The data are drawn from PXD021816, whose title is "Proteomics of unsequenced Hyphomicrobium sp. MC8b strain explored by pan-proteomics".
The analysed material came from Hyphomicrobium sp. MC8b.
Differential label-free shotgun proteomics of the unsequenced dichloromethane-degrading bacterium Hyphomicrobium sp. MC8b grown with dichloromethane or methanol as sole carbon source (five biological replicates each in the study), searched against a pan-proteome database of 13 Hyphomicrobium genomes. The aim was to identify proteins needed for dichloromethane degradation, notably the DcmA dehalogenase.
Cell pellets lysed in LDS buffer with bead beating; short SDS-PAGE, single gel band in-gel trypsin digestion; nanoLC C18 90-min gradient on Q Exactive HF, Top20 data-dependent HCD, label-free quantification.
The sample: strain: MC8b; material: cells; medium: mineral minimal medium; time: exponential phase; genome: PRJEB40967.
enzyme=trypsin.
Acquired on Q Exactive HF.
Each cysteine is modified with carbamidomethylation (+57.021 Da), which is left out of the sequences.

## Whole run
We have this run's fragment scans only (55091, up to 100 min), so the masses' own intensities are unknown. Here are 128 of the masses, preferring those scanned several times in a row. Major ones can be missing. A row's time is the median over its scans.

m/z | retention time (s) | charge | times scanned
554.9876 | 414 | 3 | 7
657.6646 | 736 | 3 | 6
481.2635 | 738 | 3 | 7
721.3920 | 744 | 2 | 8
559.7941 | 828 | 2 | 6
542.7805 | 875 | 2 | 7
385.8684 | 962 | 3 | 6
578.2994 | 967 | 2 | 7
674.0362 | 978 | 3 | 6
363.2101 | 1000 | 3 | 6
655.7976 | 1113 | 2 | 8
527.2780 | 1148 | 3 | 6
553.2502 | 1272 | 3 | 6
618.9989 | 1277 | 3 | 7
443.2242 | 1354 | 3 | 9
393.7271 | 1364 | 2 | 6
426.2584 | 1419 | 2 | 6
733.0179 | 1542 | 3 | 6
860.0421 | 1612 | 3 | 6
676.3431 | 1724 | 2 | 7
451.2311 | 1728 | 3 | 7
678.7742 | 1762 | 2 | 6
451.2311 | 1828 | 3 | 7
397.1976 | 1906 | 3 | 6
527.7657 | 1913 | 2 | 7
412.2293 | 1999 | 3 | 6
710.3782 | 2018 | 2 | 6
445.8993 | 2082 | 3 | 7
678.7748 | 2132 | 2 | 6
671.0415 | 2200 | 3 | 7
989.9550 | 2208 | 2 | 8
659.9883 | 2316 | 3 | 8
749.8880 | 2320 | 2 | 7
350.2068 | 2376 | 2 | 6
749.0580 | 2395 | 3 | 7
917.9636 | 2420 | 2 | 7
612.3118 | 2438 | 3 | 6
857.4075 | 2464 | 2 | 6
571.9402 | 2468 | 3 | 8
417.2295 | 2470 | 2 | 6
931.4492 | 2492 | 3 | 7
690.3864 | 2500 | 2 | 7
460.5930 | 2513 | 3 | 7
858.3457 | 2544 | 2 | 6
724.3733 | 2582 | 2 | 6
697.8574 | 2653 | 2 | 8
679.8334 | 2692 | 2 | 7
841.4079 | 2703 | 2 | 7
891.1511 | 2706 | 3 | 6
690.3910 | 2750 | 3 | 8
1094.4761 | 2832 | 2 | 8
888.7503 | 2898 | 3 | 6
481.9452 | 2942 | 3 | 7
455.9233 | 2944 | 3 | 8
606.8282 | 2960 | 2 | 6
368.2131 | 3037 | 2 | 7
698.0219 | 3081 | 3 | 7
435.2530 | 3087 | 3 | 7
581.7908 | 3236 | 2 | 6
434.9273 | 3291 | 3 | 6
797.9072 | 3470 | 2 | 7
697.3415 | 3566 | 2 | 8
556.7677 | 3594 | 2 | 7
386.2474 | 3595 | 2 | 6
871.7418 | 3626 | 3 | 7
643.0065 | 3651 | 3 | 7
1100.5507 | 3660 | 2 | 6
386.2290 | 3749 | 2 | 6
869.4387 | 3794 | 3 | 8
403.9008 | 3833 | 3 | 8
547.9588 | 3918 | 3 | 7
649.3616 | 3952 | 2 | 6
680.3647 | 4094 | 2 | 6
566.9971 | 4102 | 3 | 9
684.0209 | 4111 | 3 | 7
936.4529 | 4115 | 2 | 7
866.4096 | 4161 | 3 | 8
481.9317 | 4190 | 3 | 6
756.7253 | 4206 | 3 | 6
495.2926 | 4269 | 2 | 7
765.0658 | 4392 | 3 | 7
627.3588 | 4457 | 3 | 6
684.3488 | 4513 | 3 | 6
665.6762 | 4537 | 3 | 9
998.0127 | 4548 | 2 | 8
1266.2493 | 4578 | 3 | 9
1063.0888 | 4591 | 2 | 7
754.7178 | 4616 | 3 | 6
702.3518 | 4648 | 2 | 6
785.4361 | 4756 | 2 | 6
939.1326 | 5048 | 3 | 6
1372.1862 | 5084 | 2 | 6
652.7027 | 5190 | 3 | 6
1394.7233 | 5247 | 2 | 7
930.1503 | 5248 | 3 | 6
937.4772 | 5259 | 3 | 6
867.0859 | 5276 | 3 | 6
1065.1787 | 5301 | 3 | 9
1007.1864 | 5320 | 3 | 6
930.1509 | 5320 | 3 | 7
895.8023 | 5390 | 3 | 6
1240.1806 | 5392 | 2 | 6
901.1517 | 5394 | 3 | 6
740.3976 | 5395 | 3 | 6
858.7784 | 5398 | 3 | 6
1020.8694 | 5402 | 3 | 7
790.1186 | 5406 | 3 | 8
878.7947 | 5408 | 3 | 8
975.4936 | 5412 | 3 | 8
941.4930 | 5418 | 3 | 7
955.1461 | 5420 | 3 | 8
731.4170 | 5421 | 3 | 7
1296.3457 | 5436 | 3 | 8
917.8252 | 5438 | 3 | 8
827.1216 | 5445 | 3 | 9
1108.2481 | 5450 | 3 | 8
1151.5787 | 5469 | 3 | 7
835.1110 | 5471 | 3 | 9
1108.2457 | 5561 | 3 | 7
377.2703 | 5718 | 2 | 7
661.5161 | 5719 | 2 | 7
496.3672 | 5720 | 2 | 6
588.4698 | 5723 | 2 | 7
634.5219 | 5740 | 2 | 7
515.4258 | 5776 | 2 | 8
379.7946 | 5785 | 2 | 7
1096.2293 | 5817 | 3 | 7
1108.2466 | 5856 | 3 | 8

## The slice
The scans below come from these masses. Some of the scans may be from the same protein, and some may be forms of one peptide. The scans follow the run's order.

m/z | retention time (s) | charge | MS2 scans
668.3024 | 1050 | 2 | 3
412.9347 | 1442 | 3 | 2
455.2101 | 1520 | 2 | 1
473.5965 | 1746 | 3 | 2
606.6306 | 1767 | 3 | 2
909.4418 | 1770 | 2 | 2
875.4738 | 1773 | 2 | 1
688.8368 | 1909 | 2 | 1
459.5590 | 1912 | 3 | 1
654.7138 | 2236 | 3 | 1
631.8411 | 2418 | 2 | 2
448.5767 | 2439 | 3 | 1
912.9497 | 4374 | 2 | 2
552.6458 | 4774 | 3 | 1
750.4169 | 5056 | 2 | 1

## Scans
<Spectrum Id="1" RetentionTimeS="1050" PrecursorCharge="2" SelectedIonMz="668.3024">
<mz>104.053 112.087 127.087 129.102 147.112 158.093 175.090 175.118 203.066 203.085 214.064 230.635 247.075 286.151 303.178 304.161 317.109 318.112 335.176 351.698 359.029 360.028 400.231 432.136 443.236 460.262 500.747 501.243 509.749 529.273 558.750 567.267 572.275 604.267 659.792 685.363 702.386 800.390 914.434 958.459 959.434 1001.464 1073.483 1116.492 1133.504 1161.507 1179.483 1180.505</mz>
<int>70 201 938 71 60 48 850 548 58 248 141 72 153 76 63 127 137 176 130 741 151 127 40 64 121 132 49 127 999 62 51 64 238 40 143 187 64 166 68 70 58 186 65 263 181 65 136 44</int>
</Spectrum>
Assignments: 104.053 (imm. M) | 112.087 (imm. R-NH3) | 158.093 (y1-NH3+) | 175.090 (a2+) | 175.118 (y1+) | 203.066 (int DS) | 203.085 (b2+) | 247.075 (int MD) | 286.151 (y2-H2O+) | 304.161 (y2+) | 317.109 (int DSN) | 318.112 (b3+) | 351.698 (y5++) | 432.136 (int DSND) | 443.236 (y3-NH3+) | 460.262 (y3+) | 500.747 (y8-H2O++) | 501.243 (y8-NH3++) | 509.749 (y8++) | 558.750 (y9-NH3++) | 567.267 (y9++) | 572.275 (y4-NH3+) | 659.792 (p-NH3++) | 685.363 (y5-NH3+) | 702.386 (y5+) | 800.390 (y6-NH3+) | 914.434 (y7-NH3+) | 1001.464 (y8-NH3+) | 1116.492 (y9-NH3+) | 1133.504 (y9+)
Match: AMDSNDIERER, 0.99
Source protein: Large ribosomal subunit assembly factor BipA (bipA, A0A1I7NT25, Hyphomicrobium facile)

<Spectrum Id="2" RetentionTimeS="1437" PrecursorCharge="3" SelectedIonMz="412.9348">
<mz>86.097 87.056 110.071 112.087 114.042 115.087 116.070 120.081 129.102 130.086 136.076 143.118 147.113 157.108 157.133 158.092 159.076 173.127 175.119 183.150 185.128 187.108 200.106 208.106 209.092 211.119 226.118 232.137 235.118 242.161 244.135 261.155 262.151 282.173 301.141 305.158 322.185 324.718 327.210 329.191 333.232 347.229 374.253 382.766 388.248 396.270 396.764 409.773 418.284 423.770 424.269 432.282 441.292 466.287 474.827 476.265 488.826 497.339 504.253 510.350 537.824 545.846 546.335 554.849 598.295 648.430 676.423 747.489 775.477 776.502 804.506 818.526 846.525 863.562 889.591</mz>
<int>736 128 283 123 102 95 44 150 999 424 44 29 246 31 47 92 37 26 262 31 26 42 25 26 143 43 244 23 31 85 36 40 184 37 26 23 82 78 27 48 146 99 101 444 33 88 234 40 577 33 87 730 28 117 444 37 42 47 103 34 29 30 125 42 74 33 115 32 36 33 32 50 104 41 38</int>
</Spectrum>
Assignments: 86.097 (imm. L/I) | 87.056 (imm. N) | 112.087 (imm. R-NH3) | 129.102 (y1-H2O+) | 130.086 (y1-NH3+) | 147.113 (y1+) | 242.161 (b4++) | 261.155 (y2+) | 282.173 (b5-NH3++) | 327.210 (b3+) | 347.229 (b6++) | 388.248 (b7-NH3++) | 396.764 (b7++) | 423.770 (b8-NH3++) | 424.269 (int GLRP) | 432.282 (b8++) | 466.287 (b4-NH3+) | 488.826 (b9++) | 545.846 (b10++) | 676.423 (b6-NH3+) | 846.525 (b8-NH3+) | 863.562 (b8+)
Match: RGLRPIVAINK, 0.99
Source protein: Large ribosomal subunit assembly factor BipA (bipA, A0A1I7NT25, Hyphomicrobium facile)

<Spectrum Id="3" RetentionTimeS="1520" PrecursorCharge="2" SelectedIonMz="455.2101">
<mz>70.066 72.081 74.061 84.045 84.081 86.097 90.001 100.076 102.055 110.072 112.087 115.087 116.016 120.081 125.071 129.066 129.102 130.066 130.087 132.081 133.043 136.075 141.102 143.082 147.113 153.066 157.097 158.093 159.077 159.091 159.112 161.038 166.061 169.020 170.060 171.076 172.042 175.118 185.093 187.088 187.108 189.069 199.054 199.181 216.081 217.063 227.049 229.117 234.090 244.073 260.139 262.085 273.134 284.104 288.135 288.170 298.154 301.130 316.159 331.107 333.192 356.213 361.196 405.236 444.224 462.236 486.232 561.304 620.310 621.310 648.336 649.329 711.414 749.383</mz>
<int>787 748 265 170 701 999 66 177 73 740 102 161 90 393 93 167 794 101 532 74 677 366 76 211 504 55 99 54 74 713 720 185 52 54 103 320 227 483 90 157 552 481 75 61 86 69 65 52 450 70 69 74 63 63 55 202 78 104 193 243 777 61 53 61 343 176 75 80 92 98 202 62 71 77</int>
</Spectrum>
Assignments: 72.081 (imm. V) | 74.061 (imm. T) | 84.045 (imm. E-H2O) | 84.081 (imm. K-NH3) | 102.055 (imm. E) | 129.102 (y1-H2O+) | 130.087 (y1-NH3+) | 133.043 (a1+) | 147.113 (y1+) | 159.091 (imm. W) | 234.090 (a2+) | 244.073 (b2-H2O+) | 262.085 (b2+) | 316.159 (y5-NH3++) | 331.107 (b3-H2O+) | 333.192 (y2+) | 444.224 (y3-H2O+) | 462.236 (y3+) | 561.304 (y4+) | 648.336 (y5+) | 749.383 (y6+)
Match: CTSVEWK, 0.99
Source protein: Large ribosomal subunit assembly factor BipA (bipA, A0A1I7NT25, Hyphomicrobium facile)

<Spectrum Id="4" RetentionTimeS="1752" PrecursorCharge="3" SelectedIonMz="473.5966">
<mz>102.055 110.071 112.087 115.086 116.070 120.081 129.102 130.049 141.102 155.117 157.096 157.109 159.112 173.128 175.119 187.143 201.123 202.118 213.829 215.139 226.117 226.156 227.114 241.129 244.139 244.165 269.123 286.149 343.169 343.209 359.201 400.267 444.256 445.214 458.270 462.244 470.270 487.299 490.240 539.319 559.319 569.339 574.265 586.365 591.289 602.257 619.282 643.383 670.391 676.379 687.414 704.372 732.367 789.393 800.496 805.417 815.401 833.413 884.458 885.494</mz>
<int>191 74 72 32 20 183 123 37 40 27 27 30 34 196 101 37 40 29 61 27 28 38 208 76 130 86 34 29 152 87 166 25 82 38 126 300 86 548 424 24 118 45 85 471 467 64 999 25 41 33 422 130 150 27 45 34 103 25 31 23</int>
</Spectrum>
Assignments: 102.055 (imm. E) | 112.087 (imm. R-NH3) | 120.081 (imm. F) | 129.102 (y1-H2O+) | 173.128 (int TV-CO) | 187.143 (int LT-CO) | 201.123 (int TV) | 215.139 (int LT) | 226.156 (y2-H2O+) | 244.139 (int SR) | 244.165 (y2+) | 269.123 (b2-NH3+) | 286.149 (b2+) | 343.169 (b3+) | 343.209 (int VSR) | 400.267 (y3+) | 444.256 (int TVSR) | 462.244 (a4+) | 470.270 (y4-NH3+) | 487.299 (y4+) | 490.240 (b4+) | 569.339 (y5-NH3+) | 586.365 (y5+) | 591.289 (a5+) | 602.257 (b5-NH3+) | 619.282 (b5+) | 670.391 (y6-NH3+) | 687.414 (y6+) | 704.372 (a6+) | 732.367 (b6+) | 800.496 (y7+) | 805.417 (a7+) | 815.401 (b7-H2O+) | 833.413 (b7+)
Match: REGFELTVSRPK, 0.99
Source protein: Large ribosomal subunit assembly factor BipA (bipA, A0A1I7NT25, Hyphomicrobium facile)

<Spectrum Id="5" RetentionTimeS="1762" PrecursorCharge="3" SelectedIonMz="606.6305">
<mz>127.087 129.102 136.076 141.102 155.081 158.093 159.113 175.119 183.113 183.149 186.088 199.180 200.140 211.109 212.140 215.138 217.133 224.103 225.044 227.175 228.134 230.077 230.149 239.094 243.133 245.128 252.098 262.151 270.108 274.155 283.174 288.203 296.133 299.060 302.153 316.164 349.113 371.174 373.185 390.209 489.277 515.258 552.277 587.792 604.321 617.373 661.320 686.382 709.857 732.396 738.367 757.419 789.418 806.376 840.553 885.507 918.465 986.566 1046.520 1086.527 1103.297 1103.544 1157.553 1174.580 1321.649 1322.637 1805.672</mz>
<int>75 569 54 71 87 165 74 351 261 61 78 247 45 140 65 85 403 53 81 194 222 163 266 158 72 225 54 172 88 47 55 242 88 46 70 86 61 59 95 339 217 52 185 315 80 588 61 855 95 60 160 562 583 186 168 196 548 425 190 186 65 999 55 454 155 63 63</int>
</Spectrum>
Assignments: 127.087 (int GP-CO) | 155.081 (int GP) | 158.093 (y1-NH3+) | 175.119 (y1+) | 186.088 (int GQ) | 200.140 (a2+) | 211.109 (b2-NH3+) | 228.134 (b2+) | 230.077 (int ND) | 245.128 (y2-NH3+) | 262.151 (y2+) | 270.108 (int DGP) | 316.164 (int PFA) | 373.185 (y3-NH3+) | 390.209 (y3+) | 489.277 (y4+) | 515.258 (y9-NH3++) | 552.277 (y10++) | 587.792 (y11++) | 617.373 (y5+) | 661.320 (y12++) | 709.857 (y13++) | 732.396 (y6+) | 738.367 (y14++) | 789.418 (y7+) | 918.465 (y8+) | 1046.520 (y9+) | 1086.527 (y10-NH3+) | 1103.544 (y10+) | 1157.553 (y11-NH3+) | 1174.580 (y11+) | 1321.649 (y12+)
Match: INDGPFAGQEGDKVQSR, 0.99
Source protein: Large ribosomal subunit assembly factor BipA (bipA, A0A1I7NT25, Hyphomicrobium facile)

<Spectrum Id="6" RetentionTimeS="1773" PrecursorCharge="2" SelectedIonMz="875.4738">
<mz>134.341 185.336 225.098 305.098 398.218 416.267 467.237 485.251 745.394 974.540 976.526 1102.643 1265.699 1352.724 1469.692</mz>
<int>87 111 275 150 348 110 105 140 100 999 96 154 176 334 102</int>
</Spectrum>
Assignments: 225.098 (int HS) | 398.218 (b3+) | 416.267 (y4+) | 467.237 (b4-H2O+) | 485.251 (b4+) | 745.394 (y13++) | 974.540 (y9+) | 1102.643 (y10+) | 1265.699 (y11+) | 1352.724 (y12+)
Match: LFHSYKPFKGEIAGR, 0.90
Source protein: a variant or close relative of Large ribosomal subunit assembly factor BipA (bipA, A0A1I7NT25, Hyphomicrobium facile)

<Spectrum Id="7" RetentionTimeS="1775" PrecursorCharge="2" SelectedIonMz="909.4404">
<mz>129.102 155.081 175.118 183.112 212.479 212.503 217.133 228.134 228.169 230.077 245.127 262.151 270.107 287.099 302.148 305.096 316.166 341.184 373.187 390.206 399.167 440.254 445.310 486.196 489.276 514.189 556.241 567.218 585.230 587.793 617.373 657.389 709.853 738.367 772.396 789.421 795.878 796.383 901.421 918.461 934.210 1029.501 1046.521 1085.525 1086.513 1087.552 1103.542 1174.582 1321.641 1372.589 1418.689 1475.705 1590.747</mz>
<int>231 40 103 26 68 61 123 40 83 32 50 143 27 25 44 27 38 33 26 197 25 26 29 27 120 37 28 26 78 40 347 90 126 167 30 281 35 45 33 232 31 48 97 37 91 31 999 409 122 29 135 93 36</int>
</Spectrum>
The same neutral mass as scan 5, in a different charge state and at about the same time. Recurring here: that scan's y8+, y9+, y10+, y11+, y11++, y12+, y13++ and y14++.
Assignments: 155.081 (int GP) | 175.118 (y1+) | 228.134 (b2+) | 228.169 (int KV) | 230.077 (int ND) | 245.127 (y2-NH3+) | 262.151 (y2+) | 270.107 (int DGP) | 287.099 (int NDG) | 302.148 (int GPF) | 316.166 (int PFA) | 373.187 (y3-NH3+) | 390.206 (y3+) | 489.276 (y4+) | 587.793 (y11++) | 617.373 (y5+) | 709.853 (y13++) | 738.367 (y14++) | 772.396 (y7-NH3+) | 789.421 (y7+) | 795.878 (y15++) | 796.383 (y15++ isotope) | 918.461 (y8+) | 1029.501 (y9-NH3+) | 1046.521 (y9+) | 1085.525 (y10-H2O+) | 1086.513 (y10-NH3+) | 1103.542 (y10+) | 1174.582 (y11+) | 1321.641 (y12+) | 1418.689 (y13+) | 1475.705 (y14+) | 1590.747 (y15+)
Match: INDGPFAGQEGDKVQSR, 0.99
Source protein: Large ribosomal subunit assembly factor BipA (bipA, A0A1I7NT25, Hyphomicrobium facile)

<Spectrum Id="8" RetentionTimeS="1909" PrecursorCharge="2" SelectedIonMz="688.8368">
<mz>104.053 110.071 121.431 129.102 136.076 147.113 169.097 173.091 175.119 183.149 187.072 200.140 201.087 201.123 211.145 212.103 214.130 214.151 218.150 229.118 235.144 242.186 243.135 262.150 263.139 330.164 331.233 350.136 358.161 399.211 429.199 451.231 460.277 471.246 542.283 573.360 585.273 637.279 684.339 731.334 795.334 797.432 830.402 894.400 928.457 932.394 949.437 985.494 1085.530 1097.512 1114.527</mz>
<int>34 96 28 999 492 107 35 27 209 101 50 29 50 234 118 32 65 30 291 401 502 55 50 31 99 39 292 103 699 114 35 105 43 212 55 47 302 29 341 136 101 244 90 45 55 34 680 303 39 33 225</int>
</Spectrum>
Assignments: 104.053 (imm. M) | 110.071 (imm. H) | 136.076 (imm. Y) | 175.119 (y1+) | 235.144 (a2+) | 262.150 (y2+) | 263.139 (b2+) | 350.136 (int YEG) | 399.211 (y3+) | 585.273 (y5+) | 684.339 (y6+) | 797.432 (y7+) | 928.457 (y8+) | 985.494 (y9+) | 1097.512 (b10-H2O+) | 1114.527 (y10+)
Match: VYEGMIVGEHSR, 0.99
Source protein: Large ribosomal subunit assembly factor BipA (bipA, A0A1I7NT25, Hyphomicrobium facile)

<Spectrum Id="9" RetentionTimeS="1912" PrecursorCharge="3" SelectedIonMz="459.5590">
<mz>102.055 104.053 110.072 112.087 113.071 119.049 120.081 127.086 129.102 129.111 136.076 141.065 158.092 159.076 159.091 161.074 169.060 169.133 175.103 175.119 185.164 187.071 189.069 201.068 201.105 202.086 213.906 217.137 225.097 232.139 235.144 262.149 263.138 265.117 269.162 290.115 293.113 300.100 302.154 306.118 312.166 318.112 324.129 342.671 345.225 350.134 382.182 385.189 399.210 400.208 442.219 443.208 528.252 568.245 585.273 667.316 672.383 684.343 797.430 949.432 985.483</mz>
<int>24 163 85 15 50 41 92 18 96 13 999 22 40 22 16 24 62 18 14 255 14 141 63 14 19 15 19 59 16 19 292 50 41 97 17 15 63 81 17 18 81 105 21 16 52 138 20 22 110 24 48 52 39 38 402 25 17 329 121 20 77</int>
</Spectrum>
Same neutral mass as scan 8, in a different charge state and at about the same time. The peaks in common include scan 8's b2+, y1+, y2+, y3+, y5+, y6+, y7+ and y9+.
Assignments: 102.055 (imm. E) | 104.053 (imm. M) | 110.072 (imm. H) | 112.087 (imm. R-NH3) | 136.076 (imm. Y) | 158.092 (y1-NH3+) | 159.076 (int EG-CO) | 161.074 (int GM-CO) | 169.060 (int EG-H2O) | 175.119 (y1+) | 187.071 (int EG) | 189.069 (int GM) | 225.097 (int HS) | 235.144 (a2+) | 262.149 (y2+) | 263.138 (b2+) | 265.117 (int YE-CO) | 293.113 (int YE) | 300.100 (int EGM-H2O) | 302.154 (int GMI) | 306.118 (int GEH-H2O) | 318.112 (int EGM) | 324.129 (int GEH) | 342.671 (y6++) | 350.134 (int YEG) | 382.182 (y3-NH3+) | 399.210 (y3+) | 528.252 (y4+) | 568.245 (y5-NH3+) | 585.273 (y5+) | 667.316 (y6-NH3+) | 684.343 (y6+) | 797.430 (y7+) | 985.483 (y9+)
Match: VYEGMIVGEHSR, 0.99
Source protein: Large ribosomal subunit assembly factor BipA (bipA, A0A1I7NT25, Hyphomicrobium facile)

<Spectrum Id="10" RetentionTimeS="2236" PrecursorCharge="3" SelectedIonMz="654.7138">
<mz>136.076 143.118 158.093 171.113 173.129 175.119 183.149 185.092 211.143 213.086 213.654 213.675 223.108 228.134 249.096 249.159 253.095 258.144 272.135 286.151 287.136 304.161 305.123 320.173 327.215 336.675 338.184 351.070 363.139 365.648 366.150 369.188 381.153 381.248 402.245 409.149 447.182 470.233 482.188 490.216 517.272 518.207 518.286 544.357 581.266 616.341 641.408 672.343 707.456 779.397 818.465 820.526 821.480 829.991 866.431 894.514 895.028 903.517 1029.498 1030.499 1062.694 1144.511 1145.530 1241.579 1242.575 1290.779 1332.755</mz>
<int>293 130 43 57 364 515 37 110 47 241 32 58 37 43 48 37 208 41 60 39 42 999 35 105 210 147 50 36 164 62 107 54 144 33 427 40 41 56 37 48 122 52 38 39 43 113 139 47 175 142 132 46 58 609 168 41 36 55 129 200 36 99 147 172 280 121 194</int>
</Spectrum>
Assignments: 143.118 (a2+) | 158.093 (y1-NH3+) | 171.113 (b2+) | 175.119 (y1+) | 286.151 (y2-H2O+) | 287.136 (y2-NH3+) | 304.161 (y2+) | 327.215 (b3+) | 336.675 (y5++) | 369.188 (int DRP) | 381.248 (int PIVA) | 672.343 (y5+) | 707.456 (b7+) | 818.465 (y14++) | 821.480 (b15-NH3++) | 829.991 (b15++) | 894.514 (b16++) | 1062.694 (b10+) | 1290.779 (b12+)
Match: GLRPIVAINKIDRPDER, 0.99
Source protein: Large ribosomal subunit assembly factor BipA (bipA, A0A1I7NT25, Hyphomicrobium facile)
Probably co-isolated: SLHDQHPDYSYVDLNR/3 at m/z 653.64, with 338.184 (b3+) | 402.245 (y3+) | 517.272 (y4+) | 581.266 (b5+) | 616.341 (y5+) | 1029.498 (y8+) | 1241.579 (y10+)

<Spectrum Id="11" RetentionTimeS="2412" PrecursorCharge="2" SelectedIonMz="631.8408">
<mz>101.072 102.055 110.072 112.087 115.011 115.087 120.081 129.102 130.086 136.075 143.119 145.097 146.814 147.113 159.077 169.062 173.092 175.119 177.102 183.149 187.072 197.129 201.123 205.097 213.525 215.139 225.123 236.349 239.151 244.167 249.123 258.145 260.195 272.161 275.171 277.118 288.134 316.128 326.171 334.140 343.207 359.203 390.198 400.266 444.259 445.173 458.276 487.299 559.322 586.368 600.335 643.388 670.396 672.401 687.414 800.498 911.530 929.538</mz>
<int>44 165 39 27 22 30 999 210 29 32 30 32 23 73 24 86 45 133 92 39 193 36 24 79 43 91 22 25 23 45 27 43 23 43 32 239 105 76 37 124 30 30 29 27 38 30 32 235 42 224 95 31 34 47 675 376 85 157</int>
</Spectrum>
Compared with scan 4, the neutral mass is about 156.10 Da lighter. The peaks in common include scan 4's y2+, y3+, y4+, y5+, y6+ and y7+. Moved by the same mass: scan 4's b3+ to 187.072 (b2+ here), b4+ to 334.140 (b3+ here).
Assignments: 102.055 (a1+) | 112.087 (imm. R-NH3) | 120.081 (imm. F) | 129.102 (y1-H2O+) | 130.086 (y1-NH3+) | 147.113 (y1+) | 159.077 (a2+) | 169.062 (b2-H2O+) | 177.102 (int GF-CO) | 187.072 (b2+) | 197.129 (int LT-H2O) | 201.123 (int TV) | 205.097 (int GF) | 215.139 (int LT) | 244.167 (y2+) | 249.123 (int FE-CO) | 277.118 (int FE) | 316.128 (b3-H2O+) | 334.140 (b3+) | 343.207 (int VSR) | 400.266 (y3+) | 444.259 (int TVSR) | 445.173 (b4-H2O+) | 487.299 (y4+) | 586.368 (y5+) | 687.414 (y6+) | 800.498 (y7+) | 911.530 (y8-H2O+) | 929.538 (y8+)
Match: EGFELTVSRPK, 0.99
Source protein: Large ribosomal subunit assembly factor BipA (bipA, A0A1I7NT25, Hyphomicrobium facile)

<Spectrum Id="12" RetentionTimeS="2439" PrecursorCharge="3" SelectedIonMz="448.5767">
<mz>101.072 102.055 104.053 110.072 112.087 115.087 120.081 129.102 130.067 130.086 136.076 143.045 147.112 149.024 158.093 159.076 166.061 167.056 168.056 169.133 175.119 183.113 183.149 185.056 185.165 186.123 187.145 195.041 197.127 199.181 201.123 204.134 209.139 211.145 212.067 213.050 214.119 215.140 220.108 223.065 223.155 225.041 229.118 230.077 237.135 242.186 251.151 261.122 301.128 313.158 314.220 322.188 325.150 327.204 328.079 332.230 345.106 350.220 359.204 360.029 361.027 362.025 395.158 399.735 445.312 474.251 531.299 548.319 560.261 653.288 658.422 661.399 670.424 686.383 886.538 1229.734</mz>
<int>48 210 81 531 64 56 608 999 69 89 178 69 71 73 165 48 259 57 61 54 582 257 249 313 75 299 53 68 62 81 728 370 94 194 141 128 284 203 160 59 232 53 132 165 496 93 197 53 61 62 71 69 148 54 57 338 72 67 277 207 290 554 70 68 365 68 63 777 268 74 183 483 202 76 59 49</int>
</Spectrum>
Assignments: 102.055 (imm. E) | 129.102 (y1-H2O+) | 130.086 (y1-NH3+) | 147.112 (y1+) | 186.123 (y2-H2O+) | 204.134 (y2+) | 212.067 (b2-H2O+) | 213.050 (b2-NH3+) | 230.077 (b2+) | 314.220 (y3-H2O+) | 328.079 (b3-NH3+) | 332.230 (y3+) | 345.106 (b3+) | 445.312 (y4+) | 658.422 (y6+) | 886.538 (y8+)
Match: DNDLEVNVLKGK, 0.45; alternatively DNDLEVNVIKGK, 0.45
I/L variants: identical fragment masses.
Source protein: a variant or close relative of Large ribosomal subunit assembly factor BipA (bipA, A0A1I7NT25, Hyphomicrobium facile)

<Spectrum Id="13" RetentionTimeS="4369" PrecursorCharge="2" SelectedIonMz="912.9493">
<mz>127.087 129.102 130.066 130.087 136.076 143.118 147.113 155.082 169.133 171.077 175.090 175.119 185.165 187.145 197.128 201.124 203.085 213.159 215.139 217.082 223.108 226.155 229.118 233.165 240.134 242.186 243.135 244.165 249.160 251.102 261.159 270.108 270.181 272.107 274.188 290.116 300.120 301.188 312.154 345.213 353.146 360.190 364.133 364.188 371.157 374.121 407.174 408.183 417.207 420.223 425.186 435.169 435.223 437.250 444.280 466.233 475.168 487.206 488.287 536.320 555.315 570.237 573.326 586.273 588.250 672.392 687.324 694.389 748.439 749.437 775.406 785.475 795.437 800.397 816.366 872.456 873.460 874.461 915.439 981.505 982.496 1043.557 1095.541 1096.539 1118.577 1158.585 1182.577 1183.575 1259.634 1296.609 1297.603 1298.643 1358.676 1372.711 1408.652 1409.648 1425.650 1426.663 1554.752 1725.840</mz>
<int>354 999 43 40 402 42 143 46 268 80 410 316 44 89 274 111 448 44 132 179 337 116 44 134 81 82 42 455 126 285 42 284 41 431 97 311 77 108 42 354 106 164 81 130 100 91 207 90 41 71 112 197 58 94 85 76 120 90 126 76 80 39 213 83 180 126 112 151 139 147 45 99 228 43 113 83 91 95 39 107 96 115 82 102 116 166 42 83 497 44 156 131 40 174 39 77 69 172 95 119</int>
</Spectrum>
Assignments: 129.102 (y1-H2O+) | 130.087 (y1-NH3+) | 136.076 (imm. Y) | 147.113 (y1+) | 175.090 (a2+) | 203.085 (b2+) | 226.155 (y2-H2O+) | 244.165 (y2+) | 272.107 (b3-H2O+) | 290.116 (b3+) | 345.213 (y3+) | 364.188 (int SYI) | 374.121 (int DEE) | 435.169 (b4-H2O+) | 444.280 (y4+) | 475.168 (int TDEE) | 487.206 (int DEEL) | 555.315 (y5-H2O+) | 573.326 (y5+) | 672.392 (y6+) | 785.475 (y7+) | 1043.557 (y9+) | 1158.585 (y10+) | 1259.634 (y11+) | 1372.711 (y12+)
Match: AMSYITDEELVEVTPK, 0.99
Source protein: Large ribosomal subunit assembly factor BipA (bipA, A0A1I7NT25, Hyphomicrobium facile)

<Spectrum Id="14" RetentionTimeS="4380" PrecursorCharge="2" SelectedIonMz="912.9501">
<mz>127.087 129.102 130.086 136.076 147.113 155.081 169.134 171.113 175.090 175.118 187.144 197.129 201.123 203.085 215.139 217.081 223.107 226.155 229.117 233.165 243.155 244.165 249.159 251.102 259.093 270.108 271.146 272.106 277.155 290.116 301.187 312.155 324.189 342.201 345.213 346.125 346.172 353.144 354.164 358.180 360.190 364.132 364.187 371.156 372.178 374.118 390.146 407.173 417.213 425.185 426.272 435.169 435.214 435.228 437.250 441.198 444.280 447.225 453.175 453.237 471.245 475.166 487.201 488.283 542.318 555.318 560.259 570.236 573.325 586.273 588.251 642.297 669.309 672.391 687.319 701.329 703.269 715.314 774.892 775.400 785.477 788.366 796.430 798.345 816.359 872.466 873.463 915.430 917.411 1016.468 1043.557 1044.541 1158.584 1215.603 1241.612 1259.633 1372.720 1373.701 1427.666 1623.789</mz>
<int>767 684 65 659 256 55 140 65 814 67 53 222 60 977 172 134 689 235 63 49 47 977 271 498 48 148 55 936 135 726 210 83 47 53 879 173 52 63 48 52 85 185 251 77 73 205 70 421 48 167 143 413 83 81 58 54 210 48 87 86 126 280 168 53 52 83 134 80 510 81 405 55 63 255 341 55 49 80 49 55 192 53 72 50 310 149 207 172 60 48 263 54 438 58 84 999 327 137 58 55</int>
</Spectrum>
The same precursor as scan 13 and at about the same time. The peaks in common include scan 13's y4+, y5+, y6+, y7+, y9+, y10+, y11+ and y12+.
Assignments: 129.102 (y1-H2O+) | 130.086 (y1-NH3+) | 136.076 (imm. Y) | 147.113 (y1+) | 175.090 (a2+) | 187.144 (int IT-CO) | 197.129 (int IT-H2O) | 201.123 (int VT) | 203.085 (b2+) | 215.139 (int IT) | 217.081 (int TD) | 223.107 (int SY-CO) | 226.155 (y2-H2O+) | 229.117 (int VE) | 244.165 (y2+) | 249.159 (int YI-CO) | 251.102 (int SY) | 259.093 (int EE) | 272.106 (b3-H2O+) | 277.155 (int YI) | 290.116 (b3+) | 324.189 (int ELV-H2O) | 342.201 (int ELV) | 345.213 (y3+) | 346.125 (int TDE) | 354.164 (int EEL-H2O) | 364.187 (int SYI) | 372.178 (int EEL) | 374.118 (int DEE) | 425.185 (a4+) | 426.272 (y4-H2O+) | 435.169 (b4-H2O+) | 444.280 (y4+) | 453.175 (b4+) | 471.245 (int EELV) | 475.166 (int TDEE) | 487.201 (int DEEL) | 555.318 (y5-H2O+) | 573.325 (y5+) | 672.391 (y6+) | 785.477 (y7+) | 1043.557 (y9+) | 1158.584 (y10+) | 1241.612 (y11-H2O+) | 1259.633 (y11+) | 1372.720 (y12+)
Match: AMSYITDEELVEVTPK, 0.99
Source protein: Large ribosomal subunit assembly factor BipA (bipA, A0A1I7NT25, Hyphomicrobium facile)

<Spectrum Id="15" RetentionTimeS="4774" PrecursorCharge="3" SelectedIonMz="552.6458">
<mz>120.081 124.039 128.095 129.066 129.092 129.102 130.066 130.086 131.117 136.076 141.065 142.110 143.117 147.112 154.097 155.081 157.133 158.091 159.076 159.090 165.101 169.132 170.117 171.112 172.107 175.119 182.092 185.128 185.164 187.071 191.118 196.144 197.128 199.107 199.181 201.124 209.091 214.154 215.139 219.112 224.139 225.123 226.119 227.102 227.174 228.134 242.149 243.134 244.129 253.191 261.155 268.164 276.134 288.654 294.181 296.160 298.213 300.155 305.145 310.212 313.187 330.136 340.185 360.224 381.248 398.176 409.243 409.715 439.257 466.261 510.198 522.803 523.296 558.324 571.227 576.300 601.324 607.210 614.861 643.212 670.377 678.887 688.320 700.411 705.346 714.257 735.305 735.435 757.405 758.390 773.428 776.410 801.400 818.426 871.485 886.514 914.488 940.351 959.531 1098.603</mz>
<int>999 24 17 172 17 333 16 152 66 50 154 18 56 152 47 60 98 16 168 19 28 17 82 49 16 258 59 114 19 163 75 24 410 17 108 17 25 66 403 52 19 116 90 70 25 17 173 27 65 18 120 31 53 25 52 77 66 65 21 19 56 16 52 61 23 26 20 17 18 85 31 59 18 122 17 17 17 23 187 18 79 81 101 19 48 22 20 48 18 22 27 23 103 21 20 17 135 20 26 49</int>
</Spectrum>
Assignments: 158.091 (y1-NH3+) | 159.076 (a2+) | 175.119 (y1+) | 187.071 (b2+) | 288.654 (y4++) | 298.213 (int LAI) | 300.155 (b3+) | 313.187 (int QLA) | 409.715 (y6++) | 466.261 (y7++) | 522.803 (y8++) | 558.324 (y9++) | 576.300 (y4+) | 614.861 (y10++) | 670.377 (y11-NH3++) | 678.887 (y11++) | 688.320 (y5-NH3+) | 705.346 (y5+) | 735.435 (y12++) | 801.400 (y6-NH3+) | 818.426 (y6+) | 914.488 (y7-NH3+) | 1098.603 (y9-NH3+)
Match: GELQLAILIENMRR, 0.99
Source protein: Large ribosomal subunit assembly factor BipA (bipA, A0A1I7NT25, Hyphomicrobium facile)

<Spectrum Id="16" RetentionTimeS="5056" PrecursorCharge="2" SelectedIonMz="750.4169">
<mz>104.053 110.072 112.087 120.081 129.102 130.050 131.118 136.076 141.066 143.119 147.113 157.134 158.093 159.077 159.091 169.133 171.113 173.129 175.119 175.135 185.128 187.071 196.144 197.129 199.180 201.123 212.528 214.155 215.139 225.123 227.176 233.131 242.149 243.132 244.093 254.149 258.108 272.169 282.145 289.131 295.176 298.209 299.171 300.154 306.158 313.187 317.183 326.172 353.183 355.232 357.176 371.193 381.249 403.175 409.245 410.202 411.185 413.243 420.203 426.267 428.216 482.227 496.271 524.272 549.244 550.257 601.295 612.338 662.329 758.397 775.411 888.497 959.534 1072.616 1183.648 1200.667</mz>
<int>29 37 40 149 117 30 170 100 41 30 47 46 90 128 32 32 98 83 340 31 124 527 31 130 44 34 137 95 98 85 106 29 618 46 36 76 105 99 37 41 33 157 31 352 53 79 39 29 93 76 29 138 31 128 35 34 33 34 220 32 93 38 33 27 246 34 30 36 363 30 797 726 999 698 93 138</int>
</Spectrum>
Against scan 15, this peptide measures about 156.10 Da lighter. Recurring here: that scan's b2+, b3+ and y1+. Moved by the same mass: that scan's y4+ to 420.203 (y3+ here), y5+ to 549.244 (y4+ here), y6+ to 662.329 (y5+ here).
Assignments: 104.053 (imm. M) | 112.087 (imm. R-NH3) | 157.134 (int LA-CO) | 158.093 (y1-NH3+) | 159.077 (a2+) | 175.119 (y1+) | 185.128 (int LA) | 187.071 (b2+) | 199.180 (int IL-CO) | 214.155 (int LQ-CO) | 215.139 (int EL-CO) | 225.123 (int EL-H2O) | 227.176 (int IL) | 242.149 (int LQ) | 243.132 (int EL) | 244.093 (int EN) | 282.145 (b3-H2O+) | 289.131 (y2-NH3+) | 298.209 (int LAI) | 300.154 (b3+) | 306.158 (y2+) | 313.187 (int QLA) | 353.183 (int ELQ-H2O) | 355.232 (int LQL) | 357.176 (int IEN) | 371.193 (int ELQ) | 403.175 (y3-NH3+) | 410.202 (b4-H2O+) | 411.185 (b4-NH3+) | 420.203 (y3+) | 426.267 (int LQLA) | 428.216 (b4+) | 524.272 (b5-NH3+) | 549.244 (y4+) | 612.338 (b6+) | 662.329 (y5+) | 775.411 (y6+) | 888.497 (y7+) | 959.534 (y8+) | 1072.616 (y9+) | 1183.648 (y10-NH3+) | 1200.667 (y10+)
Match: GELQLAILIENMR, 0.99
Source protein: Large ribosomal subunit assembly factor BipA (bipA, A0A1I7NT25, Hyphomicrobium facile)

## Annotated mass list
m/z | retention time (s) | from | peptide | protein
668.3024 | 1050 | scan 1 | AMDSNDIERER | bipA
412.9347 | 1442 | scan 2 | RGLRPIVAINK | bipA
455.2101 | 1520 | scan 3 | CTSVEWK | bipA
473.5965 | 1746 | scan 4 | REGFELTVSRPK | bipA
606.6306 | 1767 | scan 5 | INDGPFAGQEGDKVQSR | bipA
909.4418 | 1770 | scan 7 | INDGPFAGQEGDKVQSR | bipA
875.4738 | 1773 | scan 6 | LFHSYKPFKGEIAGR | a variant or close relative of bipA
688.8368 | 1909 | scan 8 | VYEGMIVGEHSR | bipA
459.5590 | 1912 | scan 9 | VYEGMIVGEHSR | bipA
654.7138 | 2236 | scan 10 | GLRPIVAINKIDRPDER | bipA
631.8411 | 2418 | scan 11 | EGFELTVSRPK | bipA
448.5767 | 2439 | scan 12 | DNDLEVNVLKGK (I or L uncertain) | a variant or close relative of bipA
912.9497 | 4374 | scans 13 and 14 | AMSYITDEELVEVTPK | bipA
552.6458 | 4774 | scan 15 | GELQLAILIENMRR | bipA
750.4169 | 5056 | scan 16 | GELQLAILIENMR | bipA

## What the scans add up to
- Scans 1, 2, 3, 4, 5, 6, 7, 8, 9, 10, 11, 12, 13, 14, 15 and 16: 13 peptides of Large ribosomal subunit assembly factor BipA (bipA, A0A1I7NT25, Hyphomicrobium facile) or of its close relatives.